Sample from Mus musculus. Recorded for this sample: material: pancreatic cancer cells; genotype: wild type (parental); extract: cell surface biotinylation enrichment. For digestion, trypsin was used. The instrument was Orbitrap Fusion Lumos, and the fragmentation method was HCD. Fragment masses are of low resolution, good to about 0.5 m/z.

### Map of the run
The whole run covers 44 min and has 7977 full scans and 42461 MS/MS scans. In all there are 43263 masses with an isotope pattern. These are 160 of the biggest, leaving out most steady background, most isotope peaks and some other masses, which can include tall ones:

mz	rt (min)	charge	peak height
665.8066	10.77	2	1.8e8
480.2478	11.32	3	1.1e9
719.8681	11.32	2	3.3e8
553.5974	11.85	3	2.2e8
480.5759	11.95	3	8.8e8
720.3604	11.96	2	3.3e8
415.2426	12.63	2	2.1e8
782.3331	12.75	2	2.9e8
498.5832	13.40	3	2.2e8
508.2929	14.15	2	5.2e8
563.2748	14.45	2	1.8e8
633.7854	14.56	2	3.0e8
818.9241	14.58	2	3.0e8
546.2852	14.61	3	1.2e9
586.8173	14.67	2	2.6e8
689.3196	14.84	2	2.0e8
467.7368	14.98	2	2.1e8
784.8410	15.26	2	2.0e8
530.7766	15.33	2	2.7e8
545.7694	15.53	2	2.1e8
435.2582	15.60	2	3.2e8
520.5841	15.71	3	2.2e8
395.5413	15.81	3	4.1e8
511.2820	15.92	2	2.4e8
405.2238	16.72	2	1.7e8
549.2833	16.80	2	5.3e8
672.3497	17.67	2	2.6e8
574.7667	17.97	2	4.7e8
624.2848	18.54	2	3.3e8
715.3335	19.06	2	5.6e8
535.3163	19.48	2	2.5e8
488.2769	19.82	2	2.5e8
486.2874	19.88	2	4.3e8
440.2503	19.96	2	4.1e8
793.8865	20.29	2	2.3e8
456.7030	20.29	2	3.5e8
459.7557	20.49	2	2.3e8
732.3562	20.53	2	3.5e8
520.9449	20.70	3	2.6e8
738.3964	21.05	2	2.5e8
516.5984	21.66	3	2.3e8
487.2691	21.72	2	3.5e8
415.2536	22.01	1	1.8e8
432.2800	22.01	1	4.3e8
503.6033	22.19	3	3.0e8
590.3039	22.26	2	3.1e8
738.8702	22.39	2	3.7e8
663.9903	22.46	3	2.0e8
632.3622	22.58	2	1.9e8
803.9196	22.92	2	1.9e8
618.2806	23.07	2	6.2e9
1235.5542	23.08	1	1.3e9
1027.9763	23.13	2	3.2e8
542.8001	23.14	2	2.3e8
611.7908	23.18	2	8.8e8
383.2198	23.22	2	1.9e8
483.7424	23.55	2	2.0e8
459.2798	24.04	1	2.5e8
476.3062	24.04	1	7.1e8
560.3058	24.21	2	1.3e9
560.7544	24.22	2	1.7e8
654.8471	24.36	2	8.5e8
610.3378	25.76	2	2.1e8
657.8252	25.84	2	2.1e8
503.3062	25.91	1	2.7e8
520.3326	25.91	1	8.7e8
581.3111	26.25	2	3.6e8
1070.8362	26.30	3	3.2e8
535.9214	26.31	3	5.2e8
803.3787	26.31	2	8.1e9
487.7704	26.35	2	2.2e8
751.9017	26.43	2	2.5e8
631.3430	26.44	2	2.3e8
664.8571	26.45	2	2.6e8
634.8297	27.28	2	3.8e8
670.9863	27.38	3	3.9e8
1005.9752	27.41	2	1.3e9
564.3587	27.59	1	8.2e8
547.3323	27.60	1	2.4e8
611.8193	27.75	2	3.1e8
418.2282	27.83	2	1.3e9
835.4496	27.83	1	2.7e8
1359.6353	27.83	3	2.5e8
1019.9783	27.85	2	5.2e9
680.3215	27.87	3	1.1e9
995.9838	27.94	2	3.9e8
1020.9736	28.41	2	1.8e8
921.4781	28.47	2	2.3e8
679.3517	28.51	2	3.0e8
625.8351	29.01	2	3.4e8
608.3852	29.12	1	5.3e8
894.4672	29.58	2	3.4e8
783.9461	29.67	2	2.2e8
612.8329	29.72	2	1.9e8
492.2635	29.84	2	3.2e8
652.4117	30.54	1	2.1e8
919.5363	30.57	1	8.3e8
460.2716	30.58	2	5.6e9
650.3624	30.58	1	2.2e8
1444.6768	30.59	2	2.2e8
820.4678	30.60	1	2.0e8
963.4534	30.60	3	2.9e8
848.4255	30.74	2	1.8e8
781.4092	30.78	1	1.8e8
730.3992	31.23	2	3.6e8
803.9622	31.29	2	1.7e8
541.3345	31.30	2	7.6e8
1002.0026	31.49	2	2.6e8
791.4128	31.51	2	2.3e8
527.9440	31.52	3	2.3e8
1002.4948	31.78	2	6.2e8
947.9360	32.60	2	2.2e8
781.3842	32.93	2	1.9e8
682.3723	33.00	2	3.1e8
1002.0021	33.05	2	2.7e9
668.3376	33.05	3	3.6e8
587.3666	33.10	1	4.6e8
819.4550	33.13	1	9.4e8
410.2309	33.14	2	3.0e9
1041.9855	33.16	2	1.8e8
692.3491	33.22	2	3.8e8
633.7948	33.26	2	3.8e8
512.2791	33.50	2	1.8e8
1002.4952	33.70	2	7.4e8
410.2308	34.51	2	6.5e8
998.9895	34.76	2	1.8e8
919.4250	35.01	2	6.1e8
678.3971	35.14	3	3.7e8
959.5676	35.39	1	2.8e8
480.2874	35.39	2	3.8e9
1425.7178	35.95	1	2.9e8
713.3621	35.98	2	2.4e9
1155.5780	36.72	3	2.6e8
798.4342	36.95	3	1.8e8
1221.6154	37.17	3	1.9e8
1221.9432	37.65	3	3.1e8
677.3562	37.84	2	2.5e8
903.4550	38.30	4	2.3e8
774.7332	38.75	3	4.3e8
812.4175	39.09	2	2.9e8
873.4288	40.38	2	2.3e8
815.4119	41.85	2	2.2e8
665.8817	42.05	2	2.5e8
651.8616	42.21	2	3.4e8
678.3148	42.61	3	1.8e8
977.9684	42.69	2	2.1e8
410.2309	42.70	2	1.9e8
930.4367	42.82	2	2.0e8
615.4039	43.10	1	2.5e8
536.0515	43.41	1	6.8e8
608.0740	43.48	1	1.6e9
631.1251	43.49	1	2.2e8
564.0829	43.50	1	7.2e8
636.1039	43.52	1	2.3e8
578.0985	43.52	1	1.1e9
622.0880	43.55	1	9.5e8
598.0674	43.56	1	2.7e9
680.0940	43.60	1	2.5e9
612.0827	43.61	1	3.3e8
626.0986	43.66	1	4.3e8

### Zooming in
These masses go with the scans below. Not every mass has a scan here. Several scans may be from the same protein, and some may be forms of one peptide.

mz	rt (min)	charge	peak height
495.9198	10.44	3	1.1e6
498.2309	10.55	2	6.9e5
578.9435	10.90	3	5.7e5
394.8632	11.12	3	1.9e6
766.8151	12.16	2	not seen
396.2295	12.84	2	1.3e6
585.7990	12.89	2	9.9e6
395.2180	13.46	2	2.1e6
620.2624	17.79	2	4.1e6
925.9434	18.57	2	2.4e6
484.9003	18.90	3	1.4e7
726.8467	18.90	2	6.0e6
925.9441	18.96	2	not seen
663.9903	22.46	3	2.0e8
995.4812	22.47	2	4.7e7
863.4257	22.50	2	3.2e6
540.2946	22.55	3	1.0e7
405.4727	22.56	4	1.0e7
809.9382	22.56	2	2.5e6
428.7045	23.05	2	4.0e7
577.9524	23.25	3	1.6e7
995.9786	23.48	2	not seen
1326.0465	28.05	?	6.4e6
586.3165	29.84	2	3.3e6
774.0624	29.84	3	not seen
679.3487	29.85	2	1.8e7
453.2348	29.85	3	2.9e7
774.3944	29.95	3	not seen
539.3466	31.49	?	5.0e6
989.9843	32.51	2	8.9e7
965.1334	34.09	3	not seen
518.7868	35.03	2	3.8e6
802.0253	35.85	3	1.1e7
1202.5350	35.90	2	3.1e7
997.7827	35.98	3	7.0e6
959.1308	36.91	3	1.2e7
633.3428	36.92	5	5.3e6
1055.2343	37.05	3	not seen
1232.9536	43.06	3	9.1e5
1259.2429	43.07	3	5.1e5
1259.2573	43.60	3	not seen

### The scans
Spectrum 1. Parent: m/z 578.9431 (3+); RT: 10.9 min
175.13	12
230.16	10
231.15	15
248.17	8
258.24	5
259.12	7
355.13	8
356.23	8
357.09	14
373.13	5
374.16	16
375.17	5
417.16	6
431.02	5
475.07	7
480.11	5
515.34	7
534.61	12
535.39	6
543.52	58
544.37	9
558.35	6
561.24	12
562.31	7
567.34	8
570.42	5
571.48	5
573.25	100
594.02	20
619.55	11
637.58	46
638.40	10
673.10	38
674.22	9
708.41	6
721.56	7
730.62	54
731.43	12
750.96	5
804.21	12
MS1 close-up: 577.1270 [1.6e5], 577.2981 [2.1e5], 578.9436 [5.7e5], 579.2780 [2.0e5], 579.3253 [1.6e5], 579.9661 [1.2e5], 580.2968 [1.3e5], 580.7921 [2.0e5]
Peak assignments: 175.13 = y(1) +R | 515.34 = y(4) +PSR | 431.02 = y(8)²⁺ | 543.52 = y(10)²⁺ +PQ | 594.02 = y(11)²⁺ +T | 637.58 = y(12)²⁺ +S | 673.10 = y(13)²⁺ +A | 730.62 = y(14)²⁺ +D | 804.21 = y(15)²⁺ +F | 259.12 = b(2)-NH3 | 373.13 = b(3)-H2O | 248.17 = a(2) | 374.16 = b(3)-NH3 or b(7)²⁺ | 534.61 = y(10)-H2O²⁺ or y(10)-NH3²⁺ | 573.25 = precursor-H2O³⁺
Matches:
  QFDASTPQSGSNPSRR, 0.99

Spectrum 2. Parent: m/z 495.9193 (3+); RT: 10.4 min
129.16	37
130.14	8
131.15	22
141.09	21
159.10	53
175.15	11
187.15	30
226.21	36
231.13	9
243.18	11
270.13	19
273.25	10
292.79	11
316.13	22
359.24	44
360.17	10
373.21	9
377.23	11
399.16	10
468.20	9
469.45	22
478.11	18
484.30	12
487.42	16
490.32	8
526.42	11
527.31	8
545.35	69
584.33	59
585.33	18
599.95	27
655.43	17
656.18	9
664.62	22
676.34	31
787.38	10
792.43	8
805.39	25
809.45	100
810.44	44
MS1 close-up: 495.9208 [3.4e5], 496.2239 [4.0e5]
Peak assignments: 175.15 = y(1) +R | 359.24 = y(3) +PS | 487.42 = y(4) +Q | 584.33 = y(5) +P | 292.79 = y(5)²⁺ | 809.45 = y(7) +PQ | 469.45 = y(8)²⁺ +K | 526.42 = y(9)²⁺ +N | 599.95 = y(10)²⁺ +F | 664.62 = y(11)²⁺ +E | 159.10 = b(2) +GT | 792.43 = y(7)-NH3 | 655.43 = y(11)-H2O²⁺ | 141.09 = b(2)-H2O | 270.13 = b(3)-H2O | 131.15 = a(2) | 360.17 = y(3) 13C | 585.33 = y(5) 13C | 810.44 = y(7) 13C
Matches:
  GTEFNKPQPQPSR, 0.99

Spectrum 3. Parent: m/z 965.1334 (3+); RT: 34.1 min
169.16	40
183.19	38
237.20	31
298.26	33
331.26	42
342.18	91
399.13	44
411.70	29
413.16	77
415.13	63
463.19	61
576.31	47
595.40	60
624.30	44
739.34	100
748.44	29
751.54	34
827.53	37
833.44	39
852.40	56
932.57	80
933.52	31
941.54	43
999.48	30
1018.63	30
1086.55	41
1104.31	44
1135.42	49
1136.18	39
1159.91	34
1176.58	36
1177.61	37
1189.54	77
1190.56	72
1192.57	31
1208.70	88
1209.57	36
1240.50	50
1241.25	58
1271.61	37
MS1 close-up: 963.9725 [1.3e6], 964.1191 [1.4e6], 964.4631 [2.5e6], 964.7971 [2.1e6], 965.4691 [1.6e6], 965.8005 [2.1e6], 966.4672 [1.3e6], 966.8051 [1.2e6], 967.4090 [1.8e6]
Peak assignments: 463.19 = y(5) | 576.31 = y(6) +I | 748.44 = y(8) +TA | 1135.42 = y(22)²⁺ | 1240.50 = y(24)²⁺ +PL | 169.16 = b(2) +AP | 298.26 = b(3) +E | 413.16 = b(4) +D
Matches:
  APEDPLSM(+15.99)SCTRPPSAPNYLTAIGMGAK at M+2, 0.55
  APEDPLSM(+15.99)SCTRPPSAPN(+0.98)YLTAIGMGAK at M+1, 0.30

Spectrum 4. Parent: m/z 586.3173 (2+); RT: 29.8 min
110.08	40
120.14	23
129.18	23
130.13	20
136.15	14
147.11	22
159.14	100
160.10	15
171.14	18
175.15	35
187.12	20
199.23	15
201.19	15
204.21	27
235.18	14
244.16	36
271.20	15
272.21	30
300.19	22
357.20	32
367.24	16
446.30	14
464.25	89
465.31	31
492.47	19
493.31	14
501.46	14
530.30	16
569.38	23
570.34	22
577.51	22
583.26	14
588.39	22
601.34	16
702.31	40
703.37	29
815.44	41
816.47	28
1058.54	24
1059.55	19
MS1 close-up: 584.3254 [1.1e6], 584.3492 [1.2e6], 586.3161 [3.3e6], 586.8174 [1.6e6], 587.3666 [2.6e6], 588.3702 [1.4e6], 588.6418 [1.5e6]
Peak assignments: 147.11 = y(1) +K | 204.21 = y(2) +G | 367.24 = y(3) +Y | 464.25 = y(4) +P | 601.34 = y(5) +H | 702.31 = y(6) +T | 815.44 = y(7) +L | 501.46 = y(8)²⁺ +W | 1058.54 = y(9) +G | 171.14 = b(2) +LG | 357.20 = b(3) +W | 129.18 = y(1)-H2O | 187.12 = y(2)-NH3 | 446.30 = y(4)-H2O | 583.26 = y(5)-H2O | 577.51 = precursor-H2O²⁺ | 110.08 = imm H | 136.15 = imm Y | 159.14 = imm W | 465.31 = y(4) 13C | 816.47 = y(7) 13C | 1059.55 = y(9) 13C
Matches:
  LGWLTHPYGK, 0.99

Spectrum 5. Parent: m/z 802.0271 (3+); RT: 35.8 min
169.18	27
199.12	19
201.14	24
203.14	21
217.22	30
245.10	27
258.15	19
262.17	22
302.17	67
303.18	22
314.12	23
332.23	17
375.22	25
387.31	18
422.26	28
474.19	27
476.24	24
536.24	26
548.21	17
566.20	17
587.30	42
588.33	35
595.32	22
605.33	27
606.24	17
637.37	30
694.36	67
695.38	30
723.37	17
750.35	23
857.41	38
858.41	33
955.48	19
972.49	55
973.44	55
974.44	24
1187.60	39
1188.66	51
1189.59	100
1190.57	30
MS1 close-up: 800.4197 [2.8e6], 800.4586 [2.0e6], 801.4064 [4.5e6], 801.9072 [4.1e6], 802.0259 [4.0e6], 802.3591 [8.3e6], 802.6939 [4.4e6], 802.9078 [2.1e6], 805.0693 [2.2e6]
Peak assignments: 422.26 = y(3) +FQK | 536.24 = y(4) +N | 637.37 = y(5) +T | 694.36 = y(6) +G | 857.41 = y(7) +Y | 972.49 = y(8) +D | 605.33 = b(5) | 258.15 = y(2)-NH3 | 955.48 = y(8)-NH3 | 474.19 = b(4)-H2O | 587.30 = b(5)-H2O | 750.35 = b(6)-H2O | 203.14 = a(2) | 695.38 = y(6) 13C
Matches:
  ETFNLYYAESDVDYGTNFQK, 0.90

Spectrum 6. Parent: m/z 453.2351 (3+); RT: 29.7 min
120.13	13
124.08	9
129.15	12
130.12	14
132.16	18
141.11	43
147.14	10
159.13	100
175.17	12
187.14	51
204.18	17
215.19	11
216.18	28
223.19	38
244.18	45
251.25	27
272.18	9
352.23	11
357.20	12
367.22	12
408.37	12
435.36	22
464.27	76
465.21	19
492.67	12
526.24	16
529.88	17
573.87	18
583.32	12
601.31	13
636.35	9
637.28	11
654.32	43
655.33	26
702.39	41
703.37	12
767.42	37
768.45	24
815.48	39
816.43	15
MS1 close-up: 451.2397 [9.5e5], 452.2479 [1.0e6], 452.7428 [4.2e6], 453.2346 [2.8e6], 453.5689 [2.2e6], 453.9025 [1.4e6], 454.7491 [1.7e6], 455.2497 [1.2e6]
Relative to scan 4, the neutral mass is about 186.06 Da heavier. The two peak together, so the shorter may have broken off the longer in the ion source. Recurring here: scan 4's y(1), y(2), y(3), y(4), y(5), y(6) and y(7). Shifted by that mass: that scan's b(2) to 357.20 (b(4) here).
Peak assignments: 147.14 = y(1) +K | 204.18 = y(2) +G | 367.22 = y(3) +Y | 464.27 = y(4) +P | 601.31 = y(5) +H | 702.39 = y(6) +T | 815.48 = y(7) +L | 408.37 = y(7)²⁺ | 529.88 = y(9)²⁺ +GW | 187.14 = b(2) +GE | 357.20 = b(4) +LG | 129.15 = y(1)-H2O | 130.12 = y(1)-NH3 | 583.32 = y(5)-H2O | 272.18 = a(3) | 159.13 = imm W | 465.21 = y(4) 13C | 703.37 = y(6) 13C | 816.43 = y(7) 13C
Matches:
  GELGWLTHPYGK, 0.99

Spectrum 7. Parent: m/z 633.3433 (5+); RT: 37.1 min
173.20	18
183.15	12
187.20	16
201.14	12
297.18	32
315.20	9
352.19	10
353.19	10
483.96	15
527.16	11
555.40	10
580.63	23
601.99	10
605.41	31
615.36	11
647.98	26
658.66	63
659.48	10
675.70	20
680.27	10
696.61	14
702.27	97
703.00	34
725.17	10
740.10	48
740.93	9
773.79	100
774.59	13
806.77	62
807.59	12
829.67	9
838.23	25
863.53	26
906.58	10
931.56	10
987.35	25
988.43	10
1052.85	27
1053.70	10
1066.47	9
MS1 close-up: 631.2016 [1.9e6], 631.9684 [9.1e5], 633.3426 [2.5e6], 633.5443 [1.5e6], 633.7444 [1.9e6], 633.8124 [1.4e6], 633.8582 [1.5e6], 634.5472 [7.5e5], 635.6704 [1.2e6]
Peak assignments: 725.17 = y(13)²⁺ | 838.23 = y(15)²⁺ +PE | 601.99 = y(16)³⁺ +K | 987.35 = y(18)²⁺ +GL | 658.66 = y(18)³⁺ | 1052.85 = y(19)²⁺ +M | 702.27 = y(19)³⁺ | 740.10 = y(20)³⁺ +I | 773.79 = y(21)³⁺ +T | 806.77 = y(22)³⁺ +V | 863.53 = y(24)³⁺ +GI | 201.14 = b(2) +EA | 315.20 = b(3) +N | 187.20 = y(2)-NH3 | 555.40 = y(6)-H2O | 183.15 = b(2)-H2O | 297.18 = b(3)-H2O | 173.20 = a(2)
Matches:
  EANMEGIVTIMGLKPETRYSVRLAALNGK at M+1, 0.85
  other, 0.15

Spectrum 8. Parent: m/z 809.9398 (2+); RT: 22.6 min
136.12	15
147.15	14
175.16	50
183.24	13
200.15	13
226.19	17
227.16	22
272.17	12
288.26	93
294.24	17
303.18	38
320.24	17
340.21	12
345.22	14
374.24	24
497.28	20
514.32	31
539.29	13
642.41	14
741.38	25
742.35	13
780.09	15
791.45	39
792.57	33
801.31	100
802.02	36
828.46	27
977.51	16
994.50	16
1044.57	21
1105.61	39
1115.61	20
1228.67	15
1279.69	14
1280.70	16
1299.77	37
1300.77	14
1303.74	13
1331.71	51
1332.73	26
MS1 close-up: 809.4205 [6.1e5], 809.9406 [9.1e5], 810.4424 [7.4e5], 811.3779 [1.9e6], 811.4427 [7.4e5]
Peak assignments: 175.16 = y(1) +R | 288.26 = y(2) +I | 514.32 = y(4) +PE | 642.41 = y(5) +K | 828.46 = y(6) +W | 1044.57 = y(8) +SE | 1115.61 = y(9) +A | 1228.67 = y(10) +L | 1299.77 = y(11) +A | 320.24 = b(2) +YR | 791.45 = b(7) | 977.51 = b(8) +W | 1105.61 = b(9) +K | 1331.71 = b(11) +PE | 497.28 = y(4)-NH3 | 303.18 = b(2)-NH3 | 374.24 = b(3)-NH3 | 1303.74 = a(11) | 801.31 = precursor-H2O²⁺ | 1300.77 = y(11) 13C | 1332.73 = b(11) 13C
Matches:
  YRALASEWKPEIR, 0.99

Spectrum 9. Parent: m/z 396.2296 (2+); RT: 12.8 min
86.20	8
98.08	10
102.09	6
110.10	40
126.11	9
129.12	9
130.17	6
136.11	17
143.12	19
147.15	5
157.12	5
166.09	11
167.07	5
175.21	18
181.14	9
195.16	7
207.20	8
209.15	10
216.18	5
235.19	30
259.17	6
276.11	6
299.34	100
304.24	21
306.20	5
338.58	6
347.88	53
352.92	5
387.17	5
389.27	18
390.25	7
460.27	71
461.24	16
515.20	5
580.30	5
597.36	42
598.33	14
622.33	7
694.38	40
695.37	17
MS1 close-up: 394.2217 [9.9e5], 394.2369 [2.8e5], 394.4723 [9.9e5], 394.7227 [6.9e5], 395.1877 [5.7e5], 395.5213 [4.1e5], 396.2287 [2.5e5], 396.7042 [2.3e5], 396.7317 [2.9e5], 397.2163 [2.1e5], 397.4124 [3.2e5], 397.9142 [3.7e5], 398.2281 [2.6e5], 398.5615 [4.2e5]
Peak assignments: 175.21 = y(1) +R | 276.11 = y(2) +T | 389.27 = y(3) +L | 460.27 = y(4) +A | 597.36 = y(5) +H | 299.34 = y(5)²⁺ | 694.38 = y(6) +P | 347.88 = y(6)²⁺ | 195.16 = b(2) +PP | 157.12 = y(1)-H2O | 259.17 = y(2)-NH3 | 580.30 = y(5)-NH3 | 304.24 = a(3) | 86.20 = imm L/I | 110.10 = imm H | 461.24 = y(4) 13C | 598.33 = y(5) 13C | 695.37 = y(6) 13C
Matches:
  PPHALTR, 0.99

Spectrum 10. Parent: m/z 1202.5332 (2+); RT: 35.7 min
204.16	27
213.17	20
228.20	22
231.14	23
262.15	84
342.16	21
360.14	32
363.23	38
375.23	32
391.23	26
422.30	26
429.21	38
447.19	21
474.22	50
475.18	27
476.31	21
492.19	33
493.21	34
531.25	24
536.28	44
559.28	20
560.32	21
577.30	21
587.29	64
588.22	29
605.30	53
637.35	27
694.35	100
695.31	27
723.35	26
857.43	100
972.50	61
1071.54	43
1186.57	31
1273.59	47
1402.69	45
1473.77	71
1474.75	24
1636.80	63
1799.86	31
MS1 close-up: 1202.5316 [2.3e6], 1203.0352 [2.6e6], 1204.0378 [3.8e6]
Same neutral mass as scan 5, in a different charge state and at about the same time. The peaks in common include that scan's b(5), y(3), y(4), y(5), y(6), y(7) and y(8).
Peak assignments: 422.30 = y(3) +FQK | 536.28 = y(4) +N | 637.35 = y(5) +T | 694.35 = y(6) +G | 857.43 = y(7) +Y | 972.50 = y(8) +D | 1071.54 = y(9) +V | 1186.57 = y(10) +D | 1273.59 = y(11) +S | 1402.69 = y(12) +E | 1473.77 = y(13) +A | 1636.80 = y(14) +Y | 1799.86 = y(15) +Y | 231.14 = b(2) +ET | 492.19 = b(4) +FN | 605.30 = b(5) +L | 213.17 = b(2)-H2O | 360.14 = b(3)-H2O | 474.22 = b(4)-H2O | 587.29 = b(5)-H2O | 577.30 = a(5) | 695.31 = y(6) 13C | 1474.75 = y(13) 13C
Matches:
  ETFNLYYAESDVDYGTNFQK, 0.99

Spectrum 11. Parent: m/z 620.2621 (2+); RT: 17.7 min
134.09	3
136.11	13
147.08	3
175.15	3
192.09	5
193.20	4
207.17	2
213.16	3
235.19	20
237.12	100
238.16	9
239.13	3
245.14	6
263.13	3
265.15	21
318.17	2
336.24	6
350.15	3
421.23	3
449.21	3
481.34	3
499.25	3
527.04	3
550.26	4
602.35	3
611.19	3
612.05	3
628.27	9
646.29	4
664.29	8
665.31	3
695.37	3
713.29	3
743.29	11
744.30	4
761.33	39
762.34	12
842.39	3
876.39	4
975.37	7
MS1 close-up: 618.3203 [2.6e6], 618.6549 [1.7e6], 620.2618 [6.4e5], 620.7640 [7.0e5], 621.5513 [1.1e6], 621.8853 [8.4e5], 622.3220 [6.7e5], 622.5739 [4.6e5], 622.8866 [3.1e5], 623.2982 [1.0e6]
Peak assignments: 134.09 = y(1) +D | 263.13 = y(2) +E | 664.29 = y(5) +HTY | 761.33 = y(6) +P | 876.39 = y(7) +D | 975.37 = y(8) +V | 265.15 = b(2) +TY | 713.29 = b(6) | 245.14 = y(2)-H2O | 646.29 = y(5)-H2O | 743.29 = y(6)-H2O | 695.37 = b(6)-H2O | 237.12 = a(2) | 336.24 = a(3) | 136.11 = imm Y | 665.31 = y(5) 13C | 744.30 = y(6)-H2O 13C | 762.34 = y(6) 13C
Matches:
  TYVDPHTYED, 0.99

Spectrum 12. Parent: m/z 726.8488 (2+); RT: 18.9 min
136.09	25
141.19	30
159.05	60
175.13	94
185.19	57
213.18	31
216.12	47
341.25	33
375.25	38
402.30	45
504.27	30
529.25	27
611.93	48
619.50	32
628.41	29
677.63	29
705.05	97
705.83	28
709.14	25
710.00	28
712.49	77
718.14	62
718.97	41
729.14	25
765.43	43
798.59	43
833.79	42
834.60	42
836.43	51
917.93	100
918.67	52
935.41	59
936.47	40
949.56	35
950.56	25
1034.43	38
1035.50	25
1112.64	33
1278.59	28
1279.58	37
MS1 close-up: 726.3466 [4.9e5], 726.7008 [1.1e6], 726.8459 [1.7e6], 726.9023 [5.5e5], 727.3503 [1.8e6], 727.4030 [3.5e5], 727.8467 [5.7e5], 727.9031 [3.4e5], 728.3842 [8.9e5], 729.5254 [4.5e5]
Peak assignments: 175.13 = y(1) +R | 375.25 = y(3) +AE | 504.27 = y(4) +E | 619.50 = y(9)²⁺ | 216.12 = b(2) +TN | 402.30 = b(3) +W | 949.56 = b(7) | 1278.59 = b(10) +EAE | 718.14 = precursor-H2O²⁺ | 136.09 = imm Y | 159.05 = imm W | 950.56 = b(7) 13C
Matches:
  TNWVYREEAER, 0.99

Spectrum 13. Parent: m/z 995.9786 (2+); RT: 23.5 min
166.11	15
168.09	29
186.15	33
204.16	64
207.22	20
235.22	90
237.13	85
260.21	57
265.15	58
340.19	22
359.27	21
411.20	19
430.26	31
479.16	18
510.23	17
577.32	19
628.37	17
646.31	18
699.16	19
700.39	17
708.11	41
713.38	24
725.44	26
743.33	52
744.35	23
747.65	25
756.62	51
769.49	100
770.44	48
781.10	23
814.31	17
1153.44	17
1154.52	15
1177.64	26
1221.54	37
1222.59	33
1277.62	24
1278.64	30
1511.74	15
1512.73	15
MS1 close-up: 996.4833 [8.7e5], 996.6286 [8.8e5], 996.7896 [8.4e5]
Peak assignments: 260.21 = y(2) +LK | 359.27 = y(3) +V | 430.26 = y(4) +A | 1177.64 = y(10) | 1278.64 = y(11) +T | 1512.73 = y(13) +PH | 265.15 = b(2) +TY | 479.16 = b(4) +VD | 713.38 = b(6) +PH | 814.31 = b(7) +T | 1221.54 = b(10) +YED | 237.13 = a(2) | 1222.59 = b(10) 13C
Matches:
  TYVDPHTYEDPNQ(+0.98)AVLK, 0.50
  TYVDPHTYEDPN(+0.98)QAVLK, 0.20
  TYVDPHTYEDPNQAVLK at M+1, 0.15
  other, 0.15

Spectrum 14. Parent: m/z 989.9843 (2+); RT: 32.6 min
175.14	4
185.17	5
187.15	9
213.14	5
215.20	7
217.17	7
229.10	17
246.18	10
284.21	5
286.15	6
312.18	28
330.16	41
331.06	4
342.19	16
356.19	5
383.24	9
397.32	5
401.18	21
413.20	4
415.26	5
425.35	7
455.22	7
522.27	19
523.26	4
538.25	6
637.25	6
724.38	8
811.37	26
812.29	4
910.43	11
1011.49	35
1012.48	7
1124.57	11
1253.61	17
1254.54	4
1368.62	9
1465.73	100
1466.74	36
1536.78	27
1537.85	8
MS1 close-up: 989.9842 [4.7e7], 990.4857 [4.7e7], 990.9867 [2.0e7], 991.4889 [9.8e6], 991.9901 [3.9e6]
Peak assignments: 175.14 = y(1) +R | 246.18 = y(2) +A | 522.27 = y(4) +FE | 637.25 = y(5) +D | 724.38 = y(6) +S | 811.37 = y(7) +S | 910.43 = y(8) +V | 1011.49 = y(9) +T | 1124.57 = y(10) +I | 1253.61 = y(11) +E | 1368.62 = y(12) +D | 1465.73 = y(13) +P | 1536.78 = y(14) +A | 229.10 = b(2) +ID | 330.16 = b(3) +T | 312.18 = b(3)-H2O | 425.35 = b(4)-H2O | 415.26 = a(4) | 523.26 = y(4) 13C | 812.29 = y(7) 13C | 1012.48 = y(9) 13C | 1254.54 = y(11) 13C | 1466.74 = y(13) 13C | 1537.85 = y(14) 13C
Matches:
  IDTIAPDEITVSSDFEAR, 0.99

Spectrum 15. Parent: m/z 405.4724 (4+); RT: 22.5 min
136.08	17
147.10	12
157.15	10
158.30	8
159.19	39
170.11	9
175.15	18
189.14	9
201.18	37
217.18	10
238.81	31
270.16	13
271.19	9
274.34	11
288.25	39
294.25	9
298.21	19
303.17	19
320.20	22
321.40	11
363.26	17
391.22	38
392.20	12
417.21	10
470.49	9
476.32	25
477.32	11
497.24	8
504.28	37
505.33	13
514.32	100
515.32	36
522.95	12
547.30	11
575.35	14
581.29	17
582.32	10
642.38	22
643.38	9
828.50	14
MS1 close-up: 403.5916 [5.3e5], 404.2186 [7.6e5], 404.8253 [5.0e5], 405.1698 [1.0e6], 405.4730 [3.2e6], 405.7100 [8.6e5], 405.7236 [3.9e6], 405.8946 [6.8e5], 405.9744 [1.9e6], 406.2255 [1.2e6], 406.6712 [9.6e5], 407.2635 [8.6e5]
Same neutral mass as scan 8, in a different charge state and at about the same time. Shared peaks include scan 8's b(2), y(1), y(2), y(4), y(5) and y(6).
Peak assignments: 175.15 = y(1) +R | 288.25 = y(2) +I | 417.21 = y(3) +E | 514.32 = y(4) +P | 642.38 = y(5) +K | 828.50 = y(6) +W | 522.95 = y(8)²⁺ +SE | 320.20 = b(2) +YR | 391.22 = b(3) +A | 504.28 = b(4) +L | 575.35 = b(5) +A | 157.15 = y(1)-H2O | 303.17 = b(2)-NH3 | 363.26 = a(3) | 136.08 = imm Y | 159.19 = imm W | 392.20 = b(3) 13C | 505.33 = b(4) 13C | 515.32 = y(4) 13C | 643.38 = y(5) 13C
Matches:
  YRALASEWKPEIR, 0.99

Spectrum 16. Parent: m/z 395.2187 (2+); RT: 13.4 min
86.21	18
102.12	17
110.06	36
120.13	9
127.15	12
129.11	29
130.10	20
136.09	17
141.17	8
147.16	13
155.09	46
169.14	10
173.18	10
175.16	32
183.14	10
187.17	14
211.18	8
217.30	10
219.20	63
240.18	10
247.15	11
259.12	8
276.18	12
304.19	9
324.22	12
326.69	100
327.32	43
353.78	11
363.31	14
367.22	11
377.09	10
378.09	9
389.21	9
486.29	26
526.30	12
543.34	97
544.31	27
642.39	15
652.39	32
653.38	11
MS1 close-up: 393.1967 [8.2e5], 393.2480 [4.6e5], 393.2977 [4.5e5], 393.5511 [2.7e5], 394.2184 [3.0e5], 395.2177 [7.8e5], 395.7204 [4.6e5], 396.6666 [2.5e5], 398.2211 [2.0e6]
Peak assignments: 175.16 = y(1) +R | 389.21 = y(3) +LT | 486.29 = y(4) +P | 543.34 = y(5) +G | 642.39 = y(6) +V | 247.15 = b(2) +M(+15.99)V | 304.19 = b(3) +G | 259.12 = y(2)-NH3 | 526.30 = y(5)-NH3 | 120.13 = a(1) | 219.20 = a(2) | 276.18 = y(2) or a(3) | 86.21 = imm L/I | 544.31 = y(5) 13C
Matches:
  M(+15.99)VGPLTR, 0.99

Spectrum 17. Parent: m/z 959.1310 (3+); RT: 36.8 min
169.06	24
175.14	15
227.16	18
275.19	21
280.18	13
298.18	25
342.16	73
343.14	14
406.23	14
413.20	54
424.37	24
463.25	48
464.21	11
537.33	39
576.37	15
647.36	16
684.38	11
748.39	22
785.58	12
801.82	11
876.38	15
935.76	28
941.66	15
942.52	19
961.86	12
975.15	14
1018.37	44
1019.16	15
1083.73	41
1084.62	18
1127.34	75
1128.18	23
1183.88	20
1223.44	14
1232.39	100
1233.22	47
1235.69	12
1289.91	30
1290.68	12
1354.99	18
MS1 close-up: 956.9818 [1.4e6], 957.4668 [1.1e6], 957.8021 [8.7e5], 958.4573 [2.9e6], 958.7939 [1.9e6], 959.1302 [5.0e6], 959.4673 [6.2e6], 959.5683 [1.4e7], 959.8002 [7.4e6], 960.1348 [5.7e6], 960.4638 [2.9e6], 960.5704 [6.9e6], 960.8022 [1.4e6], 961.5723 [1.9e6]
Peak assignments: 275.19 = y(3) +GAK | 406.23 = y(4) +M | 463.25 = y(5) +G | 576.37 = y(6) +I | 647.36 = y(7) +A | 748.39 = y(8) +T | 1235.69 = y(12) | 1018.37 = y(20)²⁺ | 1083.73 = y(21)²⁺ +M | 1127.34 = y(22)²⁺ +S | 1183.88 = y(23)²⁺ +L | 1232.39 = y(24)²⁺ +P | 1289.91 = y(25)²⁺ +D | 935.76 = y(27)³⁺ +PE | 169.06 = b(2) +AP | 298.18 = b(3) +E | 413.20 = b(4) +D | 280.18 = b(3)-H2O | 785.58 = b(15)²⁺ or y(16)-H2O²⁺ | 464.21 = y(5) 13C
Matches:
  APEDPLSMSCTRPPSAPNYLTAIGMGAK, 0.99

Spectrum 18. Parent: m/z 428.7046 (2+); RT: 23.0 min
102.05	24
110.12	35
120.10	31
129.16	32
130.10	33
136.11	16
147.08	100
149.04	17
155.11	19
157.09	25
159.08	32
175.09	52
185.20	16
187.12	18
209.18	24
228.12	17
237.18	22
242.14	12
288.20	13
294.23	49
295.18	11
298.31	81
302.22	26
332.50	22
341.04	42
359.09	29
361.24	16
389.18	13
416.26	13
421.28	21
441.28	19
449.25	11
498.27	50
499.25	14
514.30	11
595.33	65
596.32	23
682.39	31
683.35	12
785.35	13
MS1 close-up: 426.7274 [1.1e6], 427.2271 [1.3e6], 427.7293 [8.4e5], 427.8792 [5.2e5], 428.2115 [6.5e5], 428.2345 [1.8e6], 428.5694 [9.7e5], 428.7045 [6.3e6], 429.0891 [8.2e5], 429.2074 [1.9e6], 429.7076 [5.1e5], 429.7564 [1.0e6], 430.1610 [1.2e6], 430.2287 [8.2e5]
Peak assignments: 294.23 = y(2) +FK | 441.28 = y(3) +F | 498.27 = y(4) +G | 595.33 = y(5) +P | 298.31 = y(5)²⁺ | 682.39 = y(6) +S | 785.35 = y(7) +C | 175.09 = b(2) +AC | 359.09 = b(4) +SP | 416.26 = b(5) +G | 129.16 = y(1)-H2O | 130.10 = y(1)-NH3 | 157.09 = b(2)-H2O | 147.08 = y(1) or a(2) | 120.10 = imm F | 499.25 = y(4) 13C | 596.32 = y(5) 13C | 683.35 = y(6) 13C
Matches:
  ACSPGFFK, 0.99

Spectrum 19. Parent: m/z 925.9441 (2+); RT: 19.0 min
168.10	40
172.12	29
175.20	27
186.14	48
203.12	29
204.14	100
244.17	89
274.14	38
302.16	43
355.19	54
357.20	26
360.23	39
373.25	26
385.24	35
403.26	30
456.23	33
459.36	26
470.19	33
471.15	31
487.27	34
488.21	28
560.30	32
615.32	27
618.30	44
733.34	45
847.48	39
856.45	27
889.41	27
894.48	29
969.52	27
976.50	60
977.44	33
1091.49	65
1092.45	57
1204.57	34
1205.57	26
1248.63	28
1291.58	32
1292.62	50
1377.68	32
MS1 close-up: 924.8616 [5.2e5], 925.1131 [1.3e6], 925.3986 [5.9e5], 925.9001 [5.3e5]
Peak assignments: 360.23 = y(3) +NVK | 459.36 = y(4) +V | 560.30 = y(5) +T | 847.48 = y(8) +SEA | 1248.63 = y(12) | 1377.68 = y(13) +E | 203.12 = b(2) +CV | 302.16 = b(3) +V | 403.26 = b(4) +T | 1091.49 = b(11) | 1291.58 = b(13) +EA | 385.24 = b(4)-H2O | 456.23 = b(5)-H2O | 175.20 = a(2) | 274.14 = a(3)
Matches:
  CVVTAEDGTQSEATVNVK, 0.99

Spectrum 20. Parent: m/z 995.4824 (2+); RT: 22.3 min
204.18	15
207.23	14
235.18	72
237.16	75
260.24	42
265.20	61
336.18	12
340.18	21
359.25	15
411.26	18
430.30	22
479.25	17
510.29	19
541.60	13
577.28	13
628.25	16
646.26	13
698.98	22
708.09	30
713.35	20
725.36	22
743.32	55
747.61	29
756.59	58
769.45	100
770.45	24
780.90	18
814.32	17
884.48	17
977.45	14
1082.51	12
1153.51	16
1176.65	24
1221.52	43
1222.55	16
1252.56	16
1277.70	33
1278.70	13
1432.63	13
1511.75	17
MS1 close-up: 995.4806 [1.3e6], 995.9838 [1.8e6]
Against scan 11, the neutral mass is about 750.44 Da heavier. Recurring here: scan 11's b(2) and b(6). Shifted by that mass: that scan's y(1) to 884.48 (y(8) here), y(6) to 1511.75 (y(13) here).
Peak assignments: 260.24 = y(2) +LK | 359.25 = y(3) +V | 430.30 = y(4) +A | 769.45 = y(7) +PNQ | 884.48 = y(8) +D | 1176.65 = y(10) +YE | 1277.70 = y(11) +T | 708.09 = y(12)²⁺ +H | 1511.75 = y(13) +P | 756.59 = y(13)²⁺ | 265.20 = b(2) +TY | 479.25 = b(4) +VD | 713.35 = b(6) +PH | 814.32 = b(7) +T | 977.45 = b(8) +Y | 1221.52 = b(10) +ED | 1432.63 = b(12) +PN | 780.90 = b(13)²⁺ +Q | 698.98 = y(12)-H2O²⁺ | 747.61 = y(13)-H2O²⁺ | 237.16 = a(2) | 336.18 = a(3) | 770.45 = y(7) 13C | 1222.55 = b(10) 13C | 1278.70 = y(11) 13C
Matches:
  TYVDPHTYEDPNQAVLK, 0.99

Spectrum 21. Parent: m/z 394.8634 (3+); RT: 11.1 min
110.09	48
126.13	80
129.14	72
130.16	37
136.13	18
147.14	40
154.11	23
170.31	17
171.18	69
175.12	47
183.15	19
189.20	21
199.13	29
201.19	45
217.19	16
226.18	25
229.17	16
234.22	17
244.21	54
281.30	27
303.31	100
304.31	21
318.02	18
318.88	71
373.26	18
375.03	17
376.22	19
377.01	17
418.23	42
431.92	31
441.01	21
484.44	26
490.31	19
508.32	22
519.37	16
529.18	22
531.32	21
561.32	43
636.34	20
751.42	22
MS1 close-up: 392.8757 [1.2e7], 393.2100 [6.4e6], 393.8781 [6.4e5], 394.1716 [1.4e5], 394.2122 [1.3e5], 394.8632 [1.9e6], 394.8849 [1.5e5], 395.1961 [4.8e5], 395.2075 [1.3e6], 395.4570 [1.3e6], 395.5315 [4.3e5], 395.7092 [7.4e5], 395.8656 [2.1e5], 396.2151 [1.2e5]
Peak assignments: 147.14 = y(1) +K | 234.22 = y(2) +S | 636.34 = y(5) +VRF | 318.88 = y(5)²⁺ | 751.42 = y(6) +D | 376.22 = y(6)²⁺ | 441.01 = y(7)²⁺ +E | 484.44 = y(8)²⁺ +S | 303.31 = b(3) +QSS | 129.14 = y(1)-H2O | 199.13 = b(2)-NH3 | 529.18 = b(5)-H2O
Matches:
  QSSEDVRFSK, 0.99

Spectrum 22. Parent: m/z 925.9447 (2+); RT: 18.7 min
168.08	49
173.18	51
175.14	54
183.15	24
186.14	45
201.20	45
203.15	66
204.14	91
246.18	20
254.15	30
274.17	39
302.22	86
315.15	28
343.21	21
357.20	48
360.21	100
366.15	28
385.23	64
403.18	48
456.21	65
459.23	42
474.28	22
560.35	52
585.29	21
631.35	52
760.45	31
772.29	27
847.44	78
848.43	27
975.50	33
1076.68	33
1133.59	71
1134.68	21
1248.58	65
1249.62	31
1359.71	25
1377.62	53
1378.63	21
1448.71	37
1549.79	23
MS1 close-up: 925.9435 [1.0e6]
Same precursor as scan 19 and at about the same time. Shared peaks include scan 19's b(3), b(4), y(3), y(4), y(5), y(8), y(12) and y(13).
Peak assignments: 246.18 = y(2) +VK | 360.21 = y(3) +N | 459.23 = y(4) +V | 560.35 = y(5) +T | 631.35 = y(6) +A | 760.45 = y(7) +E | 847.44 = y(8) +S | 975.50 = y(9) +Q | 1076.68 = y(10) +T | 1133.59 = y(11) +G | 1248.58 = y(12) +D | 1377.62 = y(13) +E | 1448.71 = y(14) +A | 1549.79 = y(15) +T | 203.15 = b(2) +CV | 302.22 = b(3) +V | 403.18 = b(4) +T | 474.28 = b(5) +A | 343.21 = y(3)-NH3 | 1359.71 = y(13)-H2O | 385.23 = b(4)-H2O | 456.21 = b(5)-H2O | 585.29 = b(6)-H2O | 175.14 = a(2) | 274.17 = a(3) | 848.43 = y(8) 13C | 1134.68 = y(11) 13C | 1249.62 = y(12) 13C | 1378.63 = y(13) 13C
Matches:
  CVVTAEDGTQSEATVNVK, 0.99

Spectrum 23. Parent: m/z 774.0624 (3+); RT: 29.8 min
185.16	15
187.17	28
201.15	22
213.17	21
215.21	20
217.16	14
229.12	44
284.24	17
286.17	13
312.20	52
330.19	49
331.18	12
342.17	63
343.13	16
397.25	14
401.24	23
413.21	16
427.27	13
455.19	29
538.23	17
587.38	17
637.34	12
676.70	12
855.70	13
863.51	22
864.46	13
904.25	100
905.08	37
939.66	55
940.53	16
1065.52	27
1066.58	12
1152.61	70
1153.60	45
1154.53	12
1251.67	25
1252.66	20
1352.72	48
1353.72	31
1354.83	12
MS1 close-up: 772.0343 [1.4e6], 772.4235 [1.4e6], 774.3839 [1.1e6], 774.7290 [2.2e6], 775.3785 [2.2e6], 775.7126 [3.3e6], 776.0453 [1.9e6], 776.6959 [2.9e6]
Compared with scan 14, this peptide measures about 341.21 Da heavier. Shared peaks include scan 14's b(2) and b(3). Shifted by that mass: scan 14's y(2) to 587.38 (y(5) here), y(4) to 863.51 (y(7) here), y(6) to 1065.52 (y(9) here), y(7) to 1152.61 (y(10) here), y(8) to 1251.67 (y(11) here).
Peak assignments: 587.38 = y(5) | 863.51 = y(7) +FE | 1065.52 = y(9) +SD | 1152.61 = y(10) +S | 1251.67 = y(11) +V | 1352.72 = y(12) +T | 676.70 = y(12)²⁺ | 855.70 = y(15)²⁺ +DEI | 904.25 = y(16)²⁺ +P | 939.66 = y(17)²⁺ +A | 229.12 = b(2) +ID | 330.19 = b(3) +T | 342.17 = y(3)-H2O | 312.20 = b(3)-H2O | 201.15 = a(2) | 864.46 = y(7) 13C | 1066.58 = y(9) 13C | 1153.60 = y(10) 13C | 1252.66 = y(11) 13C | 1353.72 = y(12) 13C
Matches:
  IDTIAPDEITVSSDFEARNVK, 0.99

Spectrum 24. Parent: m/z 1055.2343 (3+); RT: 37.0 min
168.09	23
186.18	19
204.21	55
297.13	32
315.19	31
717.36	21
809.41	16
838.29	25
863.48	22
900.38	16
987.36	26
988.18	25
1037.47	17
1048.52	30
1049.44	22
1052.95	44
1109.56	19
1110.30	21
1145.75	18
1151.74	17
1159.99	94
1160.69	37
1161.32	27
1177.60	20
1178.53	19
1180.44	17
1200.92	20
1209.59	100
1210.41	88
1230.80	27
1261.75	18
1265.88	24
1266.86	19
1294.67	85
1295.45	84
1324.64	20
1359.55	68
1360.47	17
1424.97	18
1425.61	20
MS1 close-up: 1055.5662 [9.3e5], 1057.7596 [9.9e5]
Peak assignments: 204.21 = y(2) +GK | 838.29 = y(15)²⁺ | 1052.95 = y(19)²⁺ | 1109.56 = y(20)²⁺ +I | 1159.99 = y(21)²⁺ +T | 1209.59 = y(22)²⁺ +V | 1294.67 = y(24)²⁺ +GI | 1359.55 = y(25)²⁺ +E | 1424.97 = y(26)²⁺ +M | 315.19 = b(3) +EAN | 186.18 = y(2)-H2O | 1200.92 = y(22)-H2O²⁺ | 297.13 = b(3)-H2O | 717.36 = a(7) | 987.36 = b(27)³⁺ or y(18)²⁺
Matches:
  EANMEGIVTIMGLKPETRYSVRLAALN(+0.98)GK at M+1, 0.90

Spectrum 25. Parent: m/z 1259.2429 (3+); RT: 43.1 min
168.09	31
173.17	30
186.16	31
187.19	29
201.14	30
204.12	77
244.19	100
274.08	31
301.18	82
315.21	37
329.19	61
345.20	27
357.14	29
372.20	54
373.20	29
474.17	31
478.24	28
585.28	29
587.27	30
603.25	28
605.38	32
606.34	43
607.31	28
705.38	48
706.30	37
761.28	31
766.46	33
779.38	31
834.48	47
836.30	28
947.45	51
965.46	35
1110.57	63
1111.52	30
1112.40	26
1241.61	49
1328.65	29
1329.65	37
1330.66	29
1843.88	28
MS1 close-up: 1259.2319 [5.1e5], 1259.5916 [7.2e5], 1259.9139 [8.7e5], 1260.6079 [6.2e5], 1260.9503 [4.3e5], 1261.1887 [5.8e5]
Peak assignments: 244.19 = y(2) +PK | 315.21 = y(3) +A | 478.24 = y(4) +Y | 606.34 = y(5) +Q | 705.38 = y(6) +V | 834.48 = y(7) +E | 947.45 = y(8) +L | 1110.57 = y(9) +Y | 1328.65 = y(11) +SM | 1843.88 = y(16) | 201.14 = b(2) +SI | 329.19 = b(3) +Q | 779.38 = b(7) | 836.30 = b(8) +G | 965.46 = b(9) +E | 173.17 = a(2) | 301.18 = a(3) | 1241.61 = y(10) or b(11) | 1111.52 = y(9) 13C
Matches:
  SIQYTDAGEYICTASNTIGQDSQSMYLEVQYAPK at M+1, 0.80
  SIQYTDAGEYICTASN(+0.98)TIGQDSQSMYLEVQYAPK, 0.05

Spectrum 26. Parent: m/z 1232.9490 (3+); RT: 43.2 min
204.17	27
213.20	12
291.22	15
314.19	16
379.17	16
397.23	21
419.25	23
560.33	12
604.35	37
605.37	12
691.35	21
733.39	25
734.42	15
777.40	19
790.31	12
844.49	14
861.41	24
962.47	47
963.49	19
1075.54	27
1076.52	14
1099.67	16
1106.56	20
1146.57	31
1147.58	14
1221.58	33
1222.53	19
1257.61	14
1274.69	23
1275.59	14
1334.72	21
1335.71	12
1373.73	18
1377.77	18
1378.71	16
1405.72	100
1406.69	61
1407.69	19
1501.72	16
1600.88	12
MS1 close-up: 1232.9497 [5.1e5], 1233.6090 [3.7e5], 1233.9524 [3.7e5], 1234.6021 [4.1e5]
Peak assignments: 291.22 = y(3) +GSK | 419.25 = y(5) +GA | 604.35 = y(7) +GQ | 733.39 = y(8) +E | 861.41 = y(9) +Q | 962.47 = y(10) +T | 1075.54 = y(11) +L | 1146.57 = y(12) +A | 1274.69 = y(13) +Q | 1373.73 = y(14) +V | 1501.72 = y(15) +Q | 1600.88 = y(16) +V | 777.40 = b(7) | 1106.56 = b(10) +TLD | 1221.58 = b(11) +D | 1334.72 = b(12) +L | 1405.72 = b(13) +A | 844.49 = y(9)-NH3 | 1257.61 = y(13)-NH3 | 1377.77 = a(13) | 605.37 = y(7) 13C | 734.42 = y(8) 13C | 963.49 = y(10) 13C | 1076.52 = y(11) 13C | 1147.58 = y(12) 13C | 1222.53 = b(11) 13C | 1335.71 = b(12) 13C | 1406.69 = b(13) 13C
Matches:
  RTEGFSVTLDDLAPDTTYLVQVQALTQEGQGAGSK at M+1, 0.85
  other, 0.15

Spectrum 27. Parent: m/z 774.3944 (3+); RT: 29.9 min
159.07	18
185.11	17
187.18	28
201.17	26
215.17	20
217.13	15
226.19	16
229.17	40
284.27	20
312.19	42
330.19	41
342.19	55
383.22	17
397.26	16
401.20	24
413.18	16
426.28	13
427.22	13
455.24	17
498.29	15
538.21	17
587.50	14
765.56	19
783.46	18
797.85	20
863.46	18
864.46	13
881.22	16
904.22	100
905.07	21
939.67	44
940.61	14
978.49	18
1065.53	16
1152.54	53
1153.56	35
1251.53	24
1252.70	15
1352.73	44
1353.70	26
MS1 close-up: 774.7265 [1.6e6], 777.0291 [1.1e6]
Peak assignments: 587.50 = y(5) | 863.46 = y(7) +FE | 978.49 = y(8) +D | 1065.53 = y(9) +S | 1152.54 = y(10) +S | 1251.53 = y(11) +V | 1352.73 = y(12) +T | 797.85 = y(14)²⁺ +EI | 904.22 = y(16)²⁺ +PD | 939.67 = y(17)²⁺ +A | 229.17 = b(2) +ID | 330.19 = b(3) +T | 342.19 = y(3)-H2O | 498.29 = y(4)-H2O | 312.19 = b(3)-H2O | 201.17 = a(2) | 1153.56 = y(10) 13C | 1252.70 = y(11) 13C | 1353.70 = y(12) 13C
Matches:
  IDTIAPDEITVSSDFEARNVK at M+1, 0.99

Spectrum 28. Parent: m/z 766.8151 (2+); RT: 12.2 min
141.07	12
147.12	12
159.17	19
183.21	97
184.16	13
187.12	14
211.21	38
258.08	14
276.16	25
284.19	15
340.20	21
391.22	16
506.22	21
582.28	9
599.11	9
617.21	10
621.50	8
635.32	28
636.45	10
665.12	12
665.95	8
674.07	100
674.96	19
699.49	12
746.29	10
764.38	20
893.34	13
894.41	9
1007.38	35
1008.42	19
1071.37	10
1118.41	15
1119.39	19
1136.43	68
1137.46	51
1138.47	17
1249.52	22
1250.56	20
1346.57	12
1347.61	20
Peak assignments: 147.12 = y(1) +K | 276.16 = y(2) +E | 391.22 = y(3) +D | 506.22 = y(4) +D | 635.32 = y(5) +E | 764.38 = y(6) +E | 893.34 = y(7) +E | 1007.38 = y(8) +N | 1136.43 = y(9) +E | 1249.52 = y(10) +I | 1346.57 = y(11) +P | 674.07 = y(11)²⁺ | 187.12 = b(2) +GE | 284.19 = b(3) +P | 258.08 = y(2)-H2O | 617.21 = y(5)-H2O | 746.29 = y(6)-H2O | 1118.41 = y(9)-H2O | 1119.39 = y(9)-NH3 | 159.17 = a(2) | 636.45 = y(5) 13C | 894.41 = y(7) 13C | 1008.42 = y(8) 13C | 1137.46 = y(9) 13C | 1250.56 = y(10) 13C
Matches:
  GEPIENEEEDDEK, 0.99

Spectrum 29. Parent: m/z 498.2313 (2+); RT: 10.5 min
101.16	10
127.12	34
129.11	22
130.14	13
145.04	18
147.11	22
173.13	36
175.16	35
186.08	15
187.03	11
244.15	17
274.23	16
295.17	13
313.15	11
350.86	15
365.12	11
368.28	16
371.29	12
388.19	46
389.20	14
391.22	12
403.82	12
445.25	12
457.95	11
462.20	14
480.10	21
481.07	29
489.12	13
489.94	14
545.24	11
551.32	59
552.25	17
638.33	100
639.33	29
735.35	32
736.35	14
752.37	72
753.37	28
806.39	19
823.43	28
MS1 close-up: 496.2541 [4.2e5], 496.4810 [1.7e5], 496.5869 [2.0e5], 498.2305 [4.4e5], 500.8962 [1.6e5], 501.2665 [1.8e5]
Peak assignments: 175.16 = y(1) +R | 274.23 = y(2) +V | 388.19 = y(3) +N | 551.32 = y(4) +Y | 638.33 = y(5) +S | 752.37 = y(6) +N | 823.43 = y(7) +A | 173.13 = b(2) +GD | 244.15 = b(3) +A | 445.25 = b(5) +NS | 735.35 = y(6)-NH3 | 806.39 = y(7)-NH3 | 145.04 = a(2) | 489.12 = precursor-H2O²⁺ | 389.20 = y(3) 13C | 552.25 = y(4) 13C | 639.33 = y(5) 13C | 736.35 = y(6)-NH3 13C | 753.37 = y(6) 13C
Matches:
  GDANSYNVR, 0.99

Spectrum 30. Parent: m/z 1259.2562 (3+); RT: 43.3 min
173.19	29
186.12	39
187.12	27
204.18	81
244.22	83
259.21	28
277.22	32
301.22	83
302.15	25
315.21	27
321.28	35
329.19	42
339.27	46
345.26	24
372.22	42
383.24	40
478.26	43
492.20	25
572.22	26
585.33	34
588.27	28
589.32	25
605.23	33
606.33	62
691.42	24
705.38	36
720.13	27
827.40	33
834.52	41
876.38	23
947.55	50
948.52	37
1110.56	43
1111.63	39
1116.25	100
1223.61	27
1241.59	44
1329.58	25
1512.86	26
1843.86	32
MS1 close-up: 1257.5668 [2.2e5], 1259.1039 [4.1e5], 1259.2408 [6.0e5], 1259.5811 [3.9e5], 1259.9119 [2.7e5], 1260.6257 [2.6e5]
Peak assignments: 244.22 = y(2) +PK | 315.21 = y(3) +A | 478.26 = y(4) +Y | 606.33 = y(5) +Q | 705.38 = y(6) +V | 834.52 = y(7) +E | 947.55 = y(8) +L | 1110.56 = y(9) +Y | 1843.86 = y(16) | 329.19 = b(3) +SIQ | 492.20 = b(4) +Y | 1116.25 = b(21)²⁺ | 588.27 = y(5)-H2O | 691.42 = b(6)-NH3 | 173.19 = a(2) | 301.22 = a(3) | 1223.61 = y(10)-H2O or b(11)-H2O | 1241.59 = y(10) or b(11) | 948.52 = y(8) 13C
Matches:
  SIQYTDAGEYICTASNTIGQDSQSMYLEVQYAPK at M+1, 0.80
  SIQYTDAGEYICTASN(+0.98)TIGQDSQSMYLEVQYAPK, 0.05

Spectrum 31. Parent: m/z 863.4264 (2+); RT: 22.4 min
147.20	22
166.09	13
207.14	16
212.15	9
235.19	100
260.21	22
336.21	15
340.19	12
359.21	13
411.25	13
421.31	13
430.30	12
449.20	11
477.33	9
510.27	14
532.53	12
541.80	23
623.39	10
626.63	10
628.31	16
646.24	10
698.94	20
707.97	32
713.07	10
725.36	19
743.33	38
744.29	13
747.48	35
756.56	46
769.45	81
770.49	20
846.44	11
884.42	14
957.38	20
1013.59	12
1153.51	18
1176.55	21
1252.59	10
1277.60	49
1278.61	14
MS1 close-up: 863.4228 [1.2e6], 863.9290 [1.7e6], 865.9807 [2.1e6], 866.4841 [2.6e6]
Against scan 20, the neutral mass is about 264.11 Da lighter. The two peak together, so the shorter may have broken off the longer in the ion source. Recurring here: that scan's y(3), y(4), y(7), y(8), y(10), y(11), y(12)²⁺ and y(13)²⁺. Shifted by that mass: scan 20's b(6) to 449.20 (b(4) here), b(10) to 957.38 (b(8) here).
Peak assignments: 147.20 = y(1) +K | 260.21 = y(2) +L | 359.21 = y(3) +V | 430.30 = y(4) +A | 769.45 = y(7) +PNQ | 884.42 = y(8) +D | 1013.59 = y(9) +E | 1176.55 = y(10) +Y | 1277.60 = y(11) +T | 707.97 = y(12)²⁺ +H | 756.56 = y(13)²⁺ +P | 449.20 = b(4) | 957.38 = b(8) | 698.94 = y(12)-H2O²⁺ | 747.48 = y(13)-H2O²⁺ | 770.49 = y(7) 13C | 1278.61 = y(11) 13C
Matches:
  VDPHTYEDPNQAVLK, 0.99

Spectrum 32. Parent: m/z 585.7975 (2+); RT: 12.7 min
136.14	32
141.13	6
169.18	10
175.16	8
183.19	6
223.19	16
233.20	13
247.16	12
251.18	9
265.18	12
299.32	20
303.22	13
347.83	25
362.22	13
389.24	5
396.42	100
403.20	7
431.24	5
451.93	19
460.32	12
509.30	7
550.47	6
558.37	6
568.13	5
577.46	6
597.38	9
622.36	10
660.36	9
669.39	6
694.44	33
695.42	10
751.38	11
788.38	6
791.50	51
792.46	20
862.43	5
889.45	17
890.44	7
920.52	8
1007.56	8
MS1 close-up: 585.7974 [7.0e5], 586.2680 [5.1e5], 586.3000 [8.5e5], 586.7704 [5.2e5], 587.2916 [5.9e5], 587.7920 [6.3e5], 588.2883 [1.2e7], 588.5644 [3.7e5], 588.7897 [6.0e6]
Relative to scan 9, this peptide measures about 379.14 Da heavier. Recurring here: scan 9's y(1), y(3), y(4), y(5), y(5)²⁺, y(6) and y(6)²⁺.
Peak assignments: 175.16 = y(1) +R | 389.24 = y(3) +LT | 460.32 = y(4) +A | 597.38 = y(5) +H | 299.32 = y(5)²⁺ | 694.44 = y(6) +P | 347.83 = y(6)²⁺ | 791.50 = y(7) +P | 396.42 = y(7)²⁺ | 920.52 = y(8) +E | 1007.56 = y(9) +S | 251.18 = b(2) +YS | 451.93 = y(8)-H2O²⁺ | 233.20 = b(2)-H2O | 362.22 = b(3)-H2O | 223.19 = a(2) | 695.42 = y(6) 13C | 792.46 = y(7) 13C
Matches:
  YSEPPHALTR, 0.99

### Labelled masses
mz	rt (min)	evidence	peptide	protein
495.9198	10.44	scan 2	GTEFNKPQPQPSR	Ercc6l
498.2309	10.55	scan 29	GDANSYNVR	Epha2
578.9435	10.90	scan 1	QFDASTPQSGSNPSRR	Ercc6l
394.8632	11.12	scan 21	QSSEDVRFSK	Epha2
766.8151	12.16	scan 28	GEPIENEEEDDEK	Ncam1
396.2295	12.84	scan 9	PPHALTR	Epha2
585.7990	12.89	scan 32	YSEPPHALTR	Epha2
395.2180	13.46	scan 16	M(+15.99)VGPLTR	Epha2
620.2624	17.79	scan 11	TYVDPHTYED	Epha2 (or a close relative)
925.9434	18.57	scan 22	CVVTAEDGTQSEATVNVK	Ncam1
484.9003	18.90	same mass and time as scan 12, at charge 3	TNWVYREEAER	Epha2
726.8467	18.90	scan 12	TNWVYREEAER	Epha2
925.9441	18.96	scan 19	CVVTAEDGTQSEATVNVK	Ncam1
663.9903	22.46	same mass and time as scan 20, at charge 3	TYVDPHTYEDPNQAVLK	Epha2
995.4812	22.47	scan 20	TYVDPHTYEDPNQAVLK	Epha2
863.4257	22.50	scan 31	VDPHTYEDPNQAVLK	Epha2
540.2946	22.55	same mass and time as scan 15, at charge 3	YRALASEWKPEIR	Ncam1
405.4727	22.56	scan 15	YRALASEWKPEIR	Ncam1
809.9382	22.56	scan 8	YRALASEWKPEIR	Ncam1
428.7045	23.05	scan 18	ACSPGFFK	Epha2
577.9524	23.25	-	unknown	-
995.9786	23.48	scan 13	TYVDPHTYEDPNQ(+0.98)AVLK (modification uncertain)	Epha2
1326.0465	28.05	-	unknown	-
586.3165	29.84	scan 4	LGWLTHPYGK	Epha2
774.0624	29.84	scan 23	IDTIAPDEITVSSDFEARNVK	Epha2
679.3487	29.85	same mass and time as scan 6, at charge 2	GELGWLTHPYGK	Epha2
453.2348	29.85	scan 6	GELGWLTHPYGK	Epha2
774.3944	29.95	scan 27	IDTIAPDEITVSSDFEARNVK at M+1	Epha2
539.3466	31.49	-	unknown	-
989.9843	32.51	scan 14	IDTIAPDEITVSSDFEAR	Epha2
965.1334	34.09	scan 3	APEDPLSM(+15.99)SCTRPPSAPNYLTAIGMGAK at M+2 (uncertain)	Epha2
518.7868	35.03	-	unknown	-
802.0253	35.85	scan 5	ETFNLYYAESDVDYGTNFQK	Epha2
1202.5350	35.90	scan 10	ETFNLYYAESDVDYGTNFQK	Epha2
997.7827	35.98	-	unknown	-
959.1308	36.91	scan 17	APEDPLSMSCTRPPSAPNYLTAIGMGAK	Epha2
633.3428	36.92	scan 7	EANMEGIVTIMGLKPETRYSVRLAALNGK at M+1	Ncam1
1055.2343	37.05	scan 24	EANMEGIVTIMGLKPETRYSVRLAALN(+0.98)GK at M+1	Ncam1
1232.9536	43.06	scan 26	RTEGFSVTLDDLAPDTTYLVQVQALTQEGQGAGSK at M+1	Epha2
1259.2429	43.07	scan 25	SIQYTDAGEYICTASNTIGQDSQSMYLEVQYAPK at M+1 (uncertain)	a variant or close relative of Ncam1
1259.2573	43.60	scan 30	SIQYTDAGEYICTASNTIGQDSQSMYLEVQYAPK at M+1 (uncertain)	a variant or close relative of Ncam1

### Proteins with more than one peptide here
- Scans 1 and 2: 2 peptides of DNA excision repair protein ERCC-6-like (Ercc6l, Q8BHK9). These scans cover residues 744-756 and 1052-1067 of its 1240 residues.
- Scans 3, 4, 5, 6, 9, 10, 11, 12, 13, 14, 16, 17, 18, 20, 21, 23, 26, 27, 29, 31 and 32: 17 peptides of Ephrin type-A receptor 2 (Epha2, Q03145). These scans cover residues 38-49, 82-92, 116-135, 141-161, 168-174, 276-283, 317-344, 386-395, 478-521, 570-579 and 588-604 of its 977 residues. 1 of the peptides could also come from a close relative.
- Scans 7, 8, 15, 19, 22, 24, 25, 28 and 30: 5 peptides of Neural cell adhesion molecule 1 (Ncam1, P13595) or of its close relatives.